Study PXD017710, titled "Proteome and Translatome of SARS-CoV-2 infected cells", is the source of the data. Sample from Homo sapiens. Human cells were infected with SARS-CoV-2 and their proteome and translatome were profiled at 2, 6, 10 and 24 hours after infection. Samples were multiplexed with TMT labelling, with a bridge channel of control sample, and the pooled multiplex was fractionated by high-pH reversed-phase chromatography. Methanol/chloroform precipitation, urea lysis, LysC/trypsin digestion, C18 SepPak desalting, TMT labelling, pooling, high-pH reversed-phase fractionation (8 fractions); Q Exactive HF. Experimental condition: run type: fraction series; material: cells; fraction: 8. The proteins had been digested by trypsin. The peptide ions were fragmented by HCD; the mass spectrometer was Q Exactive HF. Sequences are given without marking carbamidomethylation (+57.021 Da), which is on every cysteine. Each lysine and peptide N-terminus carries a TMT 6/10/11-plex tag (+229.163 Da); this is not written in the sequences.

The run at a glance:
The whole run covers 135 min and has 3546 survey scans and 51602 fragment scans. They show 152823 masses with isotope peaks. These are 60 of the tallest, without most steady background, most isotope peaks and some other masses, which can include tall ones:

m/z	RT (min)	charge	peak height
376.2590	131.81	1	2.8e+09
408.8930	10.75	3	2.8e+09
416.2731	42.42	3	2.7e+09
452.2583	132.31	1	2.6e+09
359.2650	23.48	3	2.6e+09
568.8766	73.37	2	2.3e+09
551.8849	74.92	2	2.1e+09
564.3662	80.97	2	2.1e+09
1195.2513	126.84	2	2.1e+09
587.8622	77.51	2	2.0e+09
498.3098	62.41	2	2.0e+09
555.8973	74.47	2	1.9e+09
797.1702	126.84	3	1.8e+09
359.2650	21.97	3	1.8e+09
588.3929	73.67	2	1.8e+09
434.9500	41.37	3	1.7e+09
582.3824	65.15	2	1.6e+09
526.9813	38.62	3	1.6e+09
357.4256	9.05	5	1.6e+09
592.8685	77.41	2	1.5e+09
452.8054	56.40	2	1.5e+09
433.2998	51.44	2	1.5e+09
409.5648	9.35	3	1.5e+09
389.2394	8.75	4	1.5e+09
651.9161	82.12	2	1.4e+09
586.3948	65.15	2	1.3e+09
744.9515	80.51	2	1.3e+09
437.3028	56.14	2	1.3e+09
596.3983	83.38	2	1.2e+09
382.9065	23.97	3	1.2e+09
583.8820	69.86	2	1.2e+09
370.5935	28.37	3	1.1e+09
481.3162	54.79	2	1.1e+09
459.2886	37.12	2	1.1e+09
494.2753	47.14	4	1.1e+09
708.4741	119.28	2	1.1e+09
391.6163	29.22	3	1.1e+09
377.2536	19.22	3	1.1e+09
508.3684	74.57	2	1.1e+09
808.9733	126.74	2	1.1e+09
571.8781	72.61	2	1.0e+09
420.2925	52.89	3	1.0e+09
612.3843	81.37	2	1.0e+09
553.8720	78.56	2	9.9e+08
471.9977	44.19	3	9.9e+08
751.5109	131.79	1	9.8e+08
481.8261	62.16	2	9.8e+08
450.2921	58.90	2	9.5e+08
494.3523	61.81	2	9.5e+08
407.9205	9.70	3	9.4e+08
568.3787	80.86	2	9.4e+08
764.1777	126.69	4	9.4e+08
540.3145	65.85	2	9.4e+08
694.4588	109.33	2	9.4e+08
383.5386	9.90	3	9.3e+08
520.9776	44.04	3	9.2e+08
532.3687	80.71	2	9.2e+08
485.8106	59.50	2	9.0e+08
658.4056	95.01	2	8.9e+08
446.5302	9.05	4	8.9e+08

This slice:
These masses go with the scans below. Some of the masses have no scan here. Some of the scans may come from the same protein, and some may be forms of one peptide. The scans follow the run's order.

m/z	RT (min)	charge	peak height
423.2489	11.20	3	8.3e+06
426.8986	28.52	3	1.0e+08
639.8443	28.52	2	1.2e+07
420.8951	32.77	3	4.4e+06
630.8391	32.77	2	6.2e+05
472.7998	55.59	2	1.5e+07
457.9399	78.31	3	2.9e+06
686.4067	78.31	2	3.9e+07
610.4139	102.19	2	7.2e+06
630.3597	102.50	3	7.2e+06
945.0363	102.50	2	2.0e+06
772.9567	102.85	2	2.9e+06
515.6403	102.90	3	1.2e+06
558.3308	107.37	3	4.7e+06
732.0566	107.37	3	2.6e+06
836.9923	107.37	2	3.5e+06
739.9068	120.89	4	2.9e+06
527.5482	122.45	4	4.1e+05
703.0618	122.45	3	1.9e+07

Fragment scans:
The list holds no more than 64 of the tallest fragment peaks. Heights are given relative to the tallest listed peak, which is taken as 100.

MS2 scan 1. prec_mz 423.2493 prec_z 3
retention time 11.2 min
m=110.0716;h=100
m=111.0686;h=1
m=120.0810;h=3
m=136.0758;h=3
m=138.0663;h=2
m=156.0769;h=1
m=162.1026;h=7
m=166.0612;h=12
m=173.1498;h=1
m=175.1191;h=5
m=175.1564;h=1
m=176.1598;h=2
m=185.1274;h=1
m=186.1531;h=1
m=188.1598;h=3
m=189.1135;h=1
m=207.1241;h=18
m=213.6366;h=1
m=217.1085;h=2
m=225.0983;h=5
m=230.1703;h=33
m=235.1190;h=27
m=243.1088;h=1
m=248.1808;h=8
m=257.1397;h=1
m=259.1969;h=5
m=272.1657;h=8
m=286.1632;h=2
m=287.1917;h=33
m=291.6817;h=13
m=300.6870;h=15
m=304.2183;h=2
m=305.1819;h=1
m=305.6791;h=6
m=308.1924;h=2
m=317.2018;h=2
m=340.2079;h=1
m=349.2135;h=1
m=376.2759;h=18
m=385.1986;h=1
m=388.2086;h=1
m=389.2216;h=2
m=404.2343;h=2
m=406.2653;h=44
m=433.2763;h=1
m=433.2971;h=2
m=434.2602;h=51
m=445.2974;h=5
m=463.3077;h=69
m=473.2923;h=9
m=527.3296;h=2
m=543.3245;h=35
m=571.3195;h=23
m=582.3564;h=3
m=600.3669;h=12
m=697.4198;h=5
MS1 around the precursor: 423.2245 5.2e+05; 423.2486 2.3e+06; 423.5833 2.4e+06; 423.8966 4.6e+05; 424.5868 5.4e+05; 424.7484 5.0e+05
Putative peptide: GFHPHSK - 99%
Protein: STAM-binding protein (STAMBP, O95630)
Interpreted peaks:
H immonium: 110.0716
F immonium: 120.0810
int. HP-CO: 207.1241
int. HS: 225.0983
intact tag: 230.1703
int. HP: 235.1190
a1: 259.1969
b3++: 286.1632
b1: 287.1917
y3-H2O++: 291.6817
y3++: 300.6870
y4-H2O++: 340.2079
y4++: 349.2135
y1: 376.2759
a2: 406.2653
b2: 434.2602
y2-H2O: 445.2974
y2: 463.3077
a3: 543.3245
b3: 571.3195
y3-H2O: 582.3564
y3: 600.3669
y4: 697.4198

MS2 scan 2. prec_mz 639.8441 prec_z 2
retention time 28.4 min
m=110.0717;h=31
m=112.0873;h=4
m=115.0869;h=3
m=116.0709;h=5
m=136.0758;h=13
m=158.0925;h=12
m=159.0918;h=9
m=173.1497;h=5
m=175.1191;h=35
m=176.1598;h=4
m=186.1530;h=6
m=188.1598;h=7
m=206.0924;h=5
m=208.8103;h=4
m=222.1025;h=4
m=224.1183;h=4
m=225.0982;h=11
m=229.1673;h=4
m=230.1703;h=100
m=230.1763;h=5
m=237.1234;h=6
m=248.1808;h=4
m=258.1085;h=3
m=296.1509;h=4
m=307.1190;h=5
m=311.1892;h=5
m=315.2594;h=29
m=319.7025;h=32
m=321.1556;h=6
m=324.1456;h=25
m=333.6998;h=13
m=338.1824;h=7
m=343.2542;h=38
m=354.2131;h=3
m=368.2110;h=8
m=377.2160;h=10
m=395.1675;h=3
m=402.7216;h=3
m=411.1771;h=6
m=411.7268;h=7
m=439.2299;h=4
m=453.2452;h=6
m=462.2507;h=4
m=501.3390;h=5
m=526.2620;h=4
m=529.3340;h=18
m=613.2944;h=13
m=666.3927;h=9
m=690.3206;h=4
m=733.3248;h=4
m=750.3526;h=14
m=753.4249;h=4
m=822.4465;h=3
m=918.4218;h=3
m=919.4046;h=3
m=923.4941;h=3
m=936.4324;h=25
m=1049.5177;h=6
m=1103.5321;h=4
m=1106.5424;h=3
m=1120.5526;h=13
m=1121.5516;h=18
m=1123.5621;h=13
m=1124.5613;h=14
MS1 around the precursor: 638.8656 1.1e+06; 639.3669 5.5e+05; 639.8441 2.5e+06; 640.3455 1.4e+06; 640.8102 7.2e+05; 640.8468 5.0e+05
Putative peptide: IWHSSTYR - 99%
Protein: Coatomer subunit beta' (COPB2, P35606)
Interpreted peaks:
H immonium: 110.0717
R-NH3 immonium: 112.0873
Y immonium: 136.0758
y1-NH3: 158.0925
W immonium: 159.0918
y1: 175.1191
int. HS: 225.0982
intact tag: 230.1703
int. WH-CO: 296.1509
a1: 315.2594
y2-NH3: 321.1556
int. WH: 324.1456
y2: 338.1824
b1: 343.2542
b4-H2O++: 368.2110
b4++: 377.2160
int. WHS: 411.1771
b5-H2O++: 411.7268
y3: 439.2299
b6-H2O++: 462.2507
a2: 501.3390
y4: 526.2620
b2: 529.3340
y5: 613.2944
b3: 666.3927
y6-NH3: 733.3248
y6: 750.3526
b4: 753.4249
b5-H2O: 822.4465
y7-H2O: 918.4218
y7-NH3: 919.4046
b6-H2O: 923.4941
y7: 936.4324

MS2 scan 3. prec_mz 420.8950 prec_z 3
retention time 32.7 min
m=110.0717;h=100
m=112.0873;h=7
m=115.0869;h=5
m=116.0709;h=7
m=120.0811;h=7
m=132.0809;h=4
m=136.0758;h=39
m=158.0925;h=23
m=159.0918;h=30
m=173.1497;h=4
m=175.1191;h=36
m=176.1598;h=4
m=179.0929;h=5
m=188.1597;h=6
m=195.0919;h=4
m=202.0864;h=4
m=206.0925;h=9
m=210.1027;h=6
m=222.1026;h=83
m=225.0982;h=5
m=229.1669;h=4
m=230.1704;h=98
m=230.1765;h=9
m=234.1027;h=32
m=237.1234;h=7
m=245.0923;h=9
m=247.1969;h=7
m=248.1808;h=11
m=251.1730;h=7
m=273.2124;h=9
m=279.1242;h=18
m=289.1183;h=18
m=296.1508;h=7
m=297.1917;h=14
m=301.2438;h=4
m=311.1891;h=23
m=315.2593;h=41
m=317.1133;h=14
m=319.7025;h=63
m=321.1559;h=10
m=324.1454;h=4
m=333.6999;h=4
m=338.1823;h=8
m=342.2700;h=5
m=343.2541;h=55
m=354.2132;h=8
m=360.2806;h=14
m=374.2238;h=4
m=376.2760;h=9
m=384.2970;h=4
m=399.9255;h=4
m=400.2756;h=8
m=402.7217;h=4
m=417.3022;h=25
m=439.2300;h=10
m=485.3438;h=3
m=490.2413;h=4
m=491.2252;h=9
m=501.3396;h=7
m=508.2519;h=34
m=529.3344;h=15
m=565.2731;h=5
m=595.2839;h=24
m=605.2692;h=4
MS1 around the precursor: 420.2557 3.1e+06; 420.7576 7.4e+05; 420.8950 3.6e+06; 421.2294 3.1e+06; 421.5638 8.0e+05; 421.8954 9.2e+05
Compared with scan 2, this peptide measures about 18.01 Da lighter. Recurring here: scan 2's b1, b2, y1, y2 and y3. Shifted by that mass: scan 2's y4 to 508.2519, y5 to 595.2839.
Putative peptide: IWHSS[Dehydrated]TYR - 90%
Protein: Coatomer subunit beta' (COPB2, P35606)
Interpreted peaks:
H immonium: 110.0717
R-NH3 immonium: 112.0873
Y immonium: 136.0758
y1-NH3: 158.0925
W immonium: 159.0918
y1: 175.1191
int. HS: 225.0982
intact tag: 230.1704
int. WH-CO: 296.1508
a1: 315.2593
y2-NH3: 321.1559
int. WH: 324.1454
b3++: 333.6999
y2: 338.1823
b1: 343.2541
b5-H2O++: 402.7217
y3: 439.2300
y4-H2O: 490.2413
y4-NH3: 491.2252
a2: 501.3396
y4: 508.2519
b2: 529.3344
y5: 595.2839

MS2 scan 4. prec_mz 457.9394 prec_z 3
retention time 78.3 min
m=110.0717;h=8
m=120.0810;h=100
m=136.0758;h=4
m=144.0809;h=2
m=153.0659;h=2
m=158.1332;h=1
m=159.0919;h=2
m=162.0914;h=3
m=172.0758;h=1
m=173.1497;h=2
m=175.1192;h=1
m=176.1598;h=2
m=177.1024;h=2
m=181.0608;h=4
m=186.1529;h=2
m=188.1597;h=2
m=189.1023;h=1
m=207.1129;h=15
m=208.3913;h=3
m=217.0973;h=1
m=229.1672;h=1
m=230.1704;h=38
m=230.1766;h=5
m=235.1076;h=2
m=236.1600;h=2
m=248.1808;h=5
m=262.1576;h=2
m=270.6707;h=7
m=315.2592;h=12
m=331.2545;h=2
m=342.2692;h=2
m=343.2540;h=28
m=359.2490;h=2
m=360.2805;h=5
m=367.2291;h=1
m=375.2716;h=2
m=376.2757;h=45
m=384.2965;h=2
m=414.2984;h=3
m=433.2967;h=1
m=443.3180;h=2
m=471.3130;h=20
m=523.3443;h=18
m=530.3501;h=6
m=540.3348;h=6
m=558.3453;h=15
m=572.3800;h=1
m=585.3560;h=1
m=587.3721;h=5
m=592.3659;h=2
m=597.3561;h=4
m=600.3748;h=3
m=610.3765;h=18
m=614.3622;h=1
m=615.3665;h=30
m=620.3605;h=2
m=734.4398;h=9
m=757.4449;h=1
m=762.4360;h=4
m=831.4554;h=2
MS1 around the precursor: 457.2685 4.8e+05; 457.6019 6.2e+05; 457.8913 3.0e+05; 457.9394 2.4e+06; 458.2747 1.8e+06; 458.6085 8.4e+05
Putative peptide: IQSGFSFK - 99%
Protein: Regulator of microtubule dynamics protein 3 (RMDN3, Q96TC7)
Interpreted peaks:
F immonium: 120.0810
int. FS-CO: 207.1129
int. FS-H2O: 217.0973
intact tag: 230.1704
int. FS: 235.1076
a1: 315.2592
b1: 343.2540
y1-NH3: 359.2490
y1: 376.2757
a2: 443.3180
b2: 471.3130
y2: 523.3443
a3: 530.3501
b3-H2O: 540.3348
b3: 558.3453
a4: 587.3721
y3-H2O: 592.3659
b4-H2O: 597.3561
y3: 610.3765
b4: 615.3665
a5: 734.4398
y4: 757.4449
b5: 762.4360
b6-H2O: 831.4554

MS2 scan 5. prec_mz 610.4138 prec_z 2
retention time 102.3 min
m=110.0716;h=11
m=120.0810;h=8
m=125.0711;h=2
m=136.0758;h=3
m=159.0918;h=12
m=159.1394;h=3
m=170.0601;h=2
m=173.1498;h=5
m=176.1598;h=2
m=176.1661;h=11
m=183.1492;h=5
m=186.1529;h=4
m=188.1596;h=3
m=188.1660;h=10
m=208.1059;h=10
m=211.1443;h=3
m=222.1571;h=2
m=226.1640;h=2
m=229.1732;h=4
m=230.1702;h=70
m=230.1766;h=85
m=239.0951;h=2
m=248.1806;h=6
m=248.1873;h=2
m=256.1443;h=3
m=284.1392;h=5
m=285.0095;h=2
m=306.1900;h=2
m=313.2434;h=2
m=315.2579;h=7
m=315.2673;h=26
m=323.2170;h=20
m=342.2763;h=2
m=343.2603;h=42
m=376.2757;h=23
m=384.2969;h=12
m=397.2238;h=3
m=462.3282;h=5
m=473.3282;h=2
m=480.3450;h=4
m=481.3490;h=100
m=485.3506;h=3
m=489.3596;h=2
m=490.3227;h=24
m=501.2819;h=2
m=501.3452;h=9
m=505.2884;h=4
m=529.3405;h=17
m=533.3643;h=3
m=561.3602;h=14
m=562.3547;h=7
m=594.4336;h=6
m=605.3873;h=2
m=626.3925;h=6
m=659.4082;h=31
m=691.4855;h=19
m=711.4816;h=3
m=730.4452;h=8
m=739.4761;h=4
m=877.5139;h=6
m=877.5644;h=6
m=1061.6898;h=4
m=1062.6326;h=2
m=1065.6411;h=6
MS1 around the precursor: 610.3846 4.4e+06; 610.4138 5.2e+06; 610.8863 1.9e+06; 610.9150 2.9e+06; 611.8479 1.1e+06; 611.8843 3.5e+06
Putative peptide: no confident match

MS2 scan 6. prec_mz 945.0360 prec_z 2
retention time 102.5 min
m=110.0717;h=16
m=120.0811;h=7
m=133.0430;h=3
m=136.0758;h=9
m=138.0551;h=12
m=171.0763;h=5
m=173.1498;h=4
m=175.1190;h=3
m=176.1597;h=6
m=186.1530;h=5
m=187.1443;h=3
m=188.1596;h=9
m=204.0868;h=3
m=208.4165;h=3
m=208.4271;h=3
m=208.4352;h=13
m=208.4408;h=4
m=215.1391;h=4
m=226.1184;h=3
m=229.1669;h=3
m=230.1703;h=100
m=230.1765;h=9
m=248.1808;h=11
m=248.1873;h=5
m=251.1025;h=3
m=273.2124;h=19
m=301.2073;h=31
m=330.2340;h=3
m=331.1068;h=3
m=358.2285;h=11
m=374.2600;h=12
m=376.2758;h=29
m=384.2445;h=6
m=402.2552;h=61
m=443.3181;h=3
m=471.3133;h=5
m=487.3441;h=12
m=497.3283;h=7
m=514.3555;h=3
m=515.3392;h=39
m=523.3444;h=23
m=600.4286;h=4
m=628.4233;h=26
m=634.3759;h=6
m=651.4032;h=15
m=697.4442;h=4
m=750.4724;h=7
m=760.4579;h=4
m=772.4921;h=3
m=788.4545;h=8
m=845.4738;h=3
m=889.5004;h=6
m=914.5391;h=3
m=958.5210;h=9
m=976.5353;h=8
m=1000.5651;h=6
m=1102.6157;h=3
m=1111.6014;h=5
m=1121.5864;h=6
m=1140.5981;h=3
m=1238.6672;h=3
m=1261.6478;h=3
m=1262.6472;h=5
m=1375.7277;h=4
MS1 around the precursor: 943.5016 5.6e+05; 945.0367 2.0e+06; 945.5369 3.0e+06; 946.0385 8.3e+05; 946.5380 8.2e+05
Putative peptide: ATILCTSYVQFK - 99%
Protein: Replication protein A 14 kDa subunit (RPA3, P35244)
Interpreted peaks:
F immonium: 120.0811
C(cam) immonium: 133.0430
Y immonium: 136.0758
int. TI-CO: 187.1443
int. TI: 215.1391
intact tag: 230.1703
int. SY: 251.1025
a1: 273.2124
b1: 301.2073
a2: 374.2600
y1: 376.2758
b2-H2O: 384.2445
b2: 402.2552
a3: 487.3441
b3-H2O: 497.3283
b3: 515.3392
y2: 523.3444
a4: 600.4286
b4: 628.4233
y3-NH3: 634.3759
y3: 651.4032
y4: 750.4724
a5: 760.4579
b5: 788.4545
b6: 889.5004
b7-H2O: 958.5210
b7: 976.5353
y6: 1000.5651
b8-H2O: 1121.5864
b9: 1238.6672
y8: 1261.6478

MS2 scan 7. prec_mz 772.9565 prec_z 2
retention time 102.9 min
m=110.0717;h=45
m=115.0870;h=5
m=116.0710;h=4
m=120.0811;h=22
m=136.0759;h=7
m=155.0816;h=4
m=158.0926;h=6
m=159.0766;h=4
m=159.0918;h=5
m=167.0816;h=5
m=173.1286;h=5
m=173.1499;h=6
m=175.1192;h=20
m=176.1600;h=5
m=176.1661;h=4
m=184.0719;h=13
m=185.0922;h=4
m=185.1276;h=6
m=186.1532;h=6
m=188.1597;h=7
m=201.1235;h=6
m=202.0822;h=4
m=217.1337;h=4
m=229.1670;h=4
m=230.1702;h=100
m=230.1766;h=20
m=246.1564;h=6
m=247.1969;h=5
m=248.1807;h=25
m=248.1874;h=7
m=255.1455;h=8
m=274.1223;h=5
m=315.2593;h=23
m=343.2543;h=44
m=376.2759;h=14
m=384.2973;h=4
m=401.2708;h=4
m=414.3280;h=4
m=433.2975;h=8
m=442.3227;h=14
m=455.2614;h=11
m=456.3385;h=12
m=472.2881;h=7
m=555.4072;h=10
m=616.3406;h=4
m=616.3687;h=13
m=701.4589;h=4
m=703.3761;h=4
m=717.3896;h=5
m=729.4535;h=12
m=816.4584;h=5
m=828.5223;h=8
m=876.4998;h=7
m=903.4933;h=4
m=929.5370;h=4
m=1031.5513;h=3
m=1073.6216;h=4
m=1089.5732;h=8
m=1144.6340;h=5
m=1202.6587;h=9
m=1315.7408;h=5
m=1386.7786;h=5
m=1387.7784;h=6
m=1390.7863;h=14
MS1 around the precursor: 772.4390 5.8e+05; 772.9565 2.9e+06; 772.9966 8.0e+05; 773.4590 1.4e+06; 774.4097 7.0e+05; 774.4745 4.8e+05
Putative peptide: LICLVTGSPSIR - 99%
Protein: Aspartate--tRNA ligase, mitochondrial (DARS2, Q6PI48)
Interpreted peaks:
y1-NH3: 158.0926
y1: 175.1192
intact tag: 230.1702
a1: 315.2593
b1: 343.2543
y4-NH3: 455.2614
b2: 456.3385
y4: 472.2881
y6: 616.3406
b3: 616.3687
a4: 701.4589
y7: 717.3896
b4: 729.4535
y8: 816.4584
b5: 828.5223
y9: 929.5370
b8: 1073.6216
y10: 1089.5732
y11: 1202.6587

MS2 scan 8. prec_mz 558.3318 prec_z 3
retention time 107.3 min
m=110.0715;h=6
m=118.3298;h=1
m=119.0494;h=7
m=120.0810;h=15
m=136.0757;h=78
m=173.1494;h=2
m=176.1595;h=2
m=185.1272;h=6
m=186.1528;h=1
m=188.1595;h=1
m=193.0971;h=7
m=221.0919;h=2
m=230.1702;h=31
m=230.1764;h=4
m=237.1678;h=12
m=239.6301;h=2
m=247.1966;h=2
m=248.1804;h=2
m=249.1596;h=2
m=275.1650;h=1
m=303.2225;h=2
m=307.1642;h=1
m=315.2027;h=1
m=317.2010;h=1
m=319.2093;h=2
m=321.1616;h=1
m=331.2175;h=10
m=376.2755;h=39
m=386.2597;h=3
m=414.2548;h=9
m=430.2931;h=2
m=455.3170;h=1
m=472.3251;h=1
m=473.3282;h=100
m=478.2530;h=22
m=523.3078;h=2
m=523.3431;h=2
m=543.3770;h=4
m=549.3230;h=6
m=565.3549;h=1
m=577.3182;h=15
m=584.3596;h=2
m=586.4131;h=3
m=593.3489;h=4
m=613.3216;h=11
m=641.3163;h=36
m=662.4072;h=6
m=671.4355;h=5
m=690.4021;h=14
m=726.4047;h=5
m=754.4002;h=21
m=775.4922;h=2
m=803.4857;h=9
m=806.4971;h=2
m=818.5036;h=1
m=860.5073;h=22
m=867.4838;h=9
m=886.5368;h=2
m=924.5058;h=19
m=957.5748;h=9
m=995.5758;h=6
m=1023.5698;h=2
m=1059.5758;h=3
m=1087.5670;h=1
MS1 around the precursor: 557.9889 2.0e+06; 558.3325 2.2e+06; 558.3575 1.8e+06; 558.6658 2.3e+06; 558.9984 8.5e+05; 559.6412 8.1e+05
Putative peptide: TM[Oxidation]YLLGYIPK - 99%
Protein: Coatomer subunit beta' (COPB2, P35606)
Interpreted peaks:
Y immonium: 136.0757
int. GY-CO: 193.0971
int. GY: 221.0919
intact tag: 230.1702
y2++: 237.1678
a1: 303.2225
b1: 331.2175
y1: 376.2755
b2-CH4SO: 414.2548
y2-H2O: 455.3170
y2: 473.3282
b2: 478.2530
b3-CH4SO: 577.3182
y3: 586.4131
a3: 613.3216
b3: 641.3163
b4-CH4SO: 690.4021
a4: 726.4047
b4: 754.4002
b5-CH4SO: 803.4857
y5: 806.4971
b6-CH4SO: 860.5073
b5: 867.4838
b6: 924.5058
b7-CH4SO: 1023.5698
a7: 1059.5758
b7: 1087.5670

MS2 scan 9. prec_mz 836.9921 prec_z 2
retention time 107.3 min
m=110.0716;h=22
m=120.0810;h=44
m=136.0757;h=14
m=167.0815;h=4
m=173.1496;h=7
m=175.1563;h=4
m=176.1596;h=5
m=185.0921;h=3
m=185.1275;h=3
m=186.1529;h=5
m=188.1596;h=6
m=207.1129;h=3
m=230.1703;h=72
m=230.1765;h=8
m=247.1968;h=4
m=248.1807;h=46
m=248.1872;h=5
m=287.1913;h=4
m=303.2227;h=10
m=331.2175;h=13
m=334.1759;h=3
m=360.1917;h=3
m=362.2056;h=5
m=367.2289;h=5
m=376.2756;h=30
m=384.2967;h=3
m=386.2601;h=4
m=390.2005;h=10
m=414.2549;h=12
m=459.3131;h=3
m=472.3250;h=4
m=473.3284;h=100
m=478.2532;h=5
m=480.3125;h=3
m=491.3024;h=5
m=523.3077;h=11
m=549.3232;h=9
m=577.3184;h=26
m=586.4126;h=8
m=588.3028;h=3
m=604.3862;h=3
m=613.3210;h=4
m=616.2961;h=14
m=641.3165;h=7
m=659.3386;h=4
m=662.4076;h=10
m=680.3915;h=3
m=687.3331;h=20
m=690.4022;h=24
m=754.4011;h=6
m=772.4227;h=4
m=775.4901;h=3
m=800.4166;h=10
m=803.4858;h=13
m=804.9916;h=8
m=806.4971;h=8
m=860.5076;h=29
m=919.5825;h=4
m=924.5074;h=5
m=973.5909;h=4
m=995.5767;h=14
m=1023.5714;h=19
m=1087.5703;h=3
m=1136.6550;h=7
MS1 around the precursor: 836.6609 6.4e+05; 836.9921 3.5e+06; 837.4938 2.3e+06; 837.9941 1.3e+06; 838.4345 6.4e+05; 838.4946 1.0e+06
Same neutral mass as scan 8, at another charge and at about the same time. The peaks in common include that scan's b3, b4, b6, b7, y1, y2, y3 and y5.
Putative peptide: TM[Oxidation]YLLGYIPK - 99%
Protein: Coatomer subunit beta' (COPB2, P35606)
Interpreted peaks:
Y immonium: 136.0757
intact tag: 230.1703
a1: 303.2227
b1: 331.2175
int. LGY: 334.1759
y1: 376.2756
b2-CH4SO: 414.2549
y2: 473.3284
b2: 478.2532
b3-CH4SO: 577.3184
y3: 586.4126
a3: 613.3210
b3: 641.3165
b4-CH4SO: 690.4022
b4: 754.4011
b5-CH4SO: 803.4858
parent-CH4SO++: 804.9916
y5: 806.4971
b6-CH4SO: 860.5076
y6: 919.5825
b6: 924.5074
b7-CH4SO: 1023.5714
b7: 1087.5703
b8-CH4SO: 1136.6550

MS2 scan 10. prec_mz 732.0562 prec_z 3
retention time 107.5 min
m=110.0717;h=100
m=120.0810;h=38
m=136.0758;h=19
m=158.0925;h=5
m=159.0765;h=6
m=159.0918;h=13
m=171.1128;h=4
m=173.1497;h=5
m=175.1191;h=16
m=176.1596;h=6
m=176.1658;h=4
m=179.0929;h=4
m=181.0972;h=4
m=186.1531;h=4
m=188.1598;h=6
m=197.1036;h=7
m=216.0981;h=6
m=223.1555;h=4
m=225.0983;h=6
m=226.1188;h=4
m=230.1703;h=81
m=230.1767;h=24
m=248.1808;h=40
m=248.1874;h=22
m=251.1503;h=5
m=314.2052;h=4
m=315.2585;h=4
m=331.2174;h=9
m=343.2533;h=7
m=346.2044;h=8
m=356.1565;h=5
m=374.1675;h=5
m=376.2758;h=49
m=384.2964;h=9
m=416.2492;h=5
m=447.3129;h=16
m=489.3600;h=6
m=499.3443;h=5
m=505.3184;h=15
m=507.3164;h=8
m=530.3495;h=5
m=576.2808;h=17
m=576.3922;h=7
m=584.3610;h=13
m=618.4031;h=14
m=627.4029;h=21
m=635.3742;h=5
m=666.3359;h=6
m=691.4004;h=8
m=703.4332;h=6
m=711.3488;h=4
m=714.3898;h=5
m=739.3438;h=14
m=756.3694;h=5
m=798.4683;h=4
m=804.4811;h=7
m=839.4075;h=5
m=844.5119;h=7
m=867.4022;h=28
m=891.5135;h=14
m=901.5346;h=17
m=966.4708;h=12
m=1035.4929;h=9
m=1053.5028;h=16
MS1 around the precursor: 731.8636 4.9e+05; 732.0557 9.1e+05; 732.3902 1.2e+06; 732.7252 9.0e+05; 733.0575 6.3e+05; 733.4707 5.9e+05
Putative peptide: WCYQVSHLSWLEK - 99%
Protein: Regulator of microtubule dynamics protein 3 (RMDN3, Q96TC7)
Interpreted peaks:
H immonium: 110.0717
Y immonium: 136.0758
W immonium: 159.0918
int. SH-CO: 197.1036
int. HL-CO: 223.1555
int. SH: 225.0983
intact tag: 230.1703
int. HL: 251.1503
y1: 376.2758
b1: 416.2492
y2: 505.3184
b2: 576.2808
y3: 618.4031
a3: 711.3488
b3: 739.3438
y4: 804.4811
a4: 839.4075
b4: 867.4022
y5: 891.5135
b5: 966.4708
b6-H2O: 1035.4929
b6: 1053.5028

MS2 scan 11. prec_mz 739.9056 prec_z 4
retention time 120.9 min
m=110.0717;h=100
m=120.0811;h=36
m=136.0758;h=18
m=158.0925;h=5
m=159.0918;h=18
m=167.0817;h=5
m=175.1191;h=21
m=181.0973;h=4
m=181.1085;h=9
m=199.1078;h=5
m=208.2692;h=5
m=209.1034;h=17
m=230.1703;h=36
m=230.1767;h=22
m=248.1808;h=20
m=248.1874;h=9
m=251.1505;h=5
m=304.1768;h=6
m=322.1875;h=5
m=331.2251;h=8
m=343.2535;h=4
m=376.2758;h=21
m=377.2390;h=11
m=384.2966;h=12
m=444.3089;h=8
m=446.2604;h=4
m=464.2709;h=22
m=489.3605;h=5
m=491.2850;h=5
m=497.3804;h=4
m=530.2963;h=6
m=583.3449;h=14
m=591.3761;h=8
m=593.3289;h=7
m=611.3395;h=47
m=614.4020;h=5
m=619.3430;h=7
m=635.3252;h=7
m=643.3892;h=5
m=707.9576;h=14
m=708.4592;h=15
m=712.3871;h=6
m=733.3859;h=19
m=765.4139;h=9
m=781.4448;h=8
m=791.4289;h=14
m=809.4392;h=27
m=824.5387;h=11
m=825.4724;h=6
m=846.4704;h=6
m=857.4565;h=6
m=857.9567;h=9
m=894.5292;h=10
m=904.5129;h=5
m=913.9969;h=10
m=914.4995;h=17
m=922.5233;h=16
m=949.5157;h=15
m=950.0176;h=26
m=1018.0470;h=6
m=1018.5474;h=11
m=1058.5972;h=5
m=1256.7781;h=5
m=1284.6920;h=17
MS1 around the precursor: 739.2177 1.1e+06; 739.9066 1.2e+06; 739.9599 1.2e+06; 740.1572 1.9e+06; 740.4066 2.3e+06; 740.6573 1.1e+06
Putative peptide: FSFPTIHAIWSRPESTQVQNILR - 99%
Protein: Geranylgeranyl pyrophosphate synthase (GGPS1, O95749)
Interpreted peaks:
H immonium: 110.0717
F immonium: 120.0811
y1-NH3: 158.0925
W immonium: 159.0918
y1: 175.1191
int. PT-H2O: 181.0973
int. HA-CO: 181.1085
int. PT: 199.1078
int. HA: 209.1034
intact tag: 230.1703
int. IH: 251.1505
int. IHA: 322.1875
b1: 377.2390
b2-H2O: 446.2604
b2: 464.2709
b7++: 530.2963
a3: 583.3449
b3-H2O: 593.3289
b3: 611.3395
y5: 643.3892
y12-NH3++: 712.3871
a5: 781.4448
b5-H2O: 791.4289
b5: 809.4392
y14++: 857.4565
y14++ isotope: 857.9567
a6: 894.5292
b6-H2O: 904.5129
y15++: 913.9969
y15++ isotope: 914.4995
b6: 922.5233
y16++: 949.5157
b14++: 950.0176
y17++: 1018.0470
y17++ isotope: 1018.5474
y9: 1058.5972
y11: 1284.6920

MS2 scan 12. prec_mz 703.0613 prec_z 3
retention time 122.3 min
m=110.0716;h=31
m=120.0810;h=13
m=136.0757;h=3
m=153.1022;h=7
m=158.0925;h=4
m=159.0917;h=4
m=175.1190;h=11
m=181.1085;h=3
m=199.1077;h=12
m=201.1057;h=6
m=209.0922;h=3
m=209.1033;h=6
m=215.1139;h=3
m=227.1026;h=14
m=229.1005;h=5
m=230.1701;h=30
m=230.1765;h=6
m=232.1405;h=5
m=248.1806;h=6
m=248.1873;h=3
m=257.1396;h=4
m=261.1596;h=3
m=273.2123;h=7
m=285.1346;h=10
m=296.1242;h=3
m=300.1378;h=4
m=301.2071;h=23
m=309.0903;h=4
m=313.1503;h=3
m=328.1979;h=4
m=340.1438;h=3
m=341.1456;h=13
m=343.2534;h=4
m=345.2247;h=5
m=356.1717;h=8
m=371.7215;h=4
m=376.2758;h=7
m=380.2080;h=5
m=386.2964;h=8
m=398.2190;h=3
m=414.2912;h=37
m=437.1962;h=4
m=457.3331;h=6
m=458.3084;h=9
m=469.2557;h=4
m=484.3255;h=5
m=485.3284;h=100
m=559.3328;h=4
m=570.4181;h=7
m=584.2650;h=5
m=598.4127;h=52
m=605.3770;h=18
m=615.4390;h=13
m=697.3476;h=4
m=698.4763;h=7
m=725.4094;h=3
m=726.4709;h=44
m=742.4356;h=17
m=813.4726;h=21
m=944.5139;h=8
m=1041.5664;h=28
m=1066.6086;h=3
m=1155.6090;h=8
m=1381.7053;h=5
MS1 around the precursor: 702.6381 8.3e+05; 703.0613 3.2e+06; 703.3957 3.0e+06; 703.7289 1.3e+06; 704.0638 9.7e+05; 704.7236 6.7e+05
Putative peptide: AIALQPENPMAHFLLGR - 99%
Protein: Regulator of microtubule dynamics protein 3 (RMDN3, Q96TC7)
Interpreted peaks:
H immonium: 110.0716
F immonium: 120.0810
y1-NH3: 158.0925
y1: 175.1190
int. AH-CO: 181.1085
int. PE-CO: 199.1077
int. PM-CO: 201.1057
int. PE-H2O: 209.0922
int. AH: 209.1033
y2-NH3: 215.1139
int. PE: 227.1026
int. PM: 229.1005
intact tag: 230.1701
y2: 232.1405
int. HF-CO: 257.1396
int. FL: 261.1596
a1: 273.2123
int. HF: 285.1346
int. PMA: 300.1378
b1: 301.2071
y3-NH3: 328.1979
int. MAH: 340.1438
int. PEN: 341.1456
y3: 345.2247
int. AHF: 356.1717
y6++: 371.7215
a2: 386.2964
int. HFL: 398.2190
b2: 414.2912
int. PMAH: 437.1962
a3: 457.3331
y4: 458.3084
int. AHFL: 469.2557
b3: 485.3284
a4: 570.4181
int. PMAHF: 584.2650
b4: 598.4127
y5: 605.3770
int. PMAHFL: 697.3476
a5: 698.4763
y6-NH3: 725.4094
b5: 726.4709
y6: 742.4356
y7: 813.4726
y8: 944.5139
y9: 1041.5664
b8: 1066.6086
y10: 1155.6090
y12: 1381.7053

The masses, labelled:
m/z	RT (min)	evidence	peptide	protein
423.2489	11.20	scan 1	GFHPHSK	STAMBP
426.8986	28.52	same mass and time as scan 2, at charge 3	IWHSSTYR	COPB2
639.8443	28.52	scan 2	IWHSSTYR	COPB2
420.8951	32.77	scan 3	IWHSS[Dehydrated]TYR	COPB2
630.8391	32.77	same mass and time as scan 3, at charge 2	IWHSS[Dehydrated]TYR	COPB2
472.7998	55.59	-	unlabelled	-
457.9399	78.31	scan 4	IQSGFSFK	RMDN3
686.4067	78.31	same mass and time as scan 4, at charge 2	IQSGFSFK	RMDN3
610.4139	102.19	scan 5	unlabelled	-
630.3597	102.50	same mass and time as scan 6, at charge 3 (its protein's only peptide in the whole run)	ATILCTSYVQFK	RPA3 (rests on one peptide)
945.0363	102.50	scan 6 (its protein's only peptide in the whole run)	ATILCTSYVQFK	RPA3 (rests on one peptide)
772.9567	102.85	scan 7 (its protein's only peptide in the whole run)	LICLVTGSPSIR	DARS2 (rests on one peptide)
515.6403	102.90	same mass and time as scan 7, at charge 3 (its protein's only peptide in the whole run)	LICLVTGSPSIR	DARS2 (rests on one peptide)
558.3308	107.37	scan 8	TM[Oxidation]YLLGYIPK	COPB2
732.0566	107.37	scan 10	WCYQVSHLSWLEK	RMDN3
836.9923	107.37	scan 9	TM[Oxidation]YLLGYIPK	COPB2
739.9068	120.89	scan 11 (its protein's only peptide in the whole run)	FSFPTIHAIWSRPESTQVQNILR	GGPS1 (rests on one peptide)
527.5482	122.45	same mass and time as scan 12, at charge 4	AIALQPENPMAHFLLGR	RMDN3
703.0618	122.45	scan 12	AIALQPENPMAHFLLGR	RMDN3

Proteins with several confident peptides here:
- Scans 2, 3, 8 and 9: 2 peptides of Coatomer subunit beta' (COPB2, P35606). These scans cover residues 255-262 and 560-569 of its 906 residues.
- Scans 4, 10 and 12: 3 peptides of Regulator of microtubule dynamics protein 3 (RMDN3, Q96TC7). These scans cover residues 342-349 and 355-384 of its 470 residues.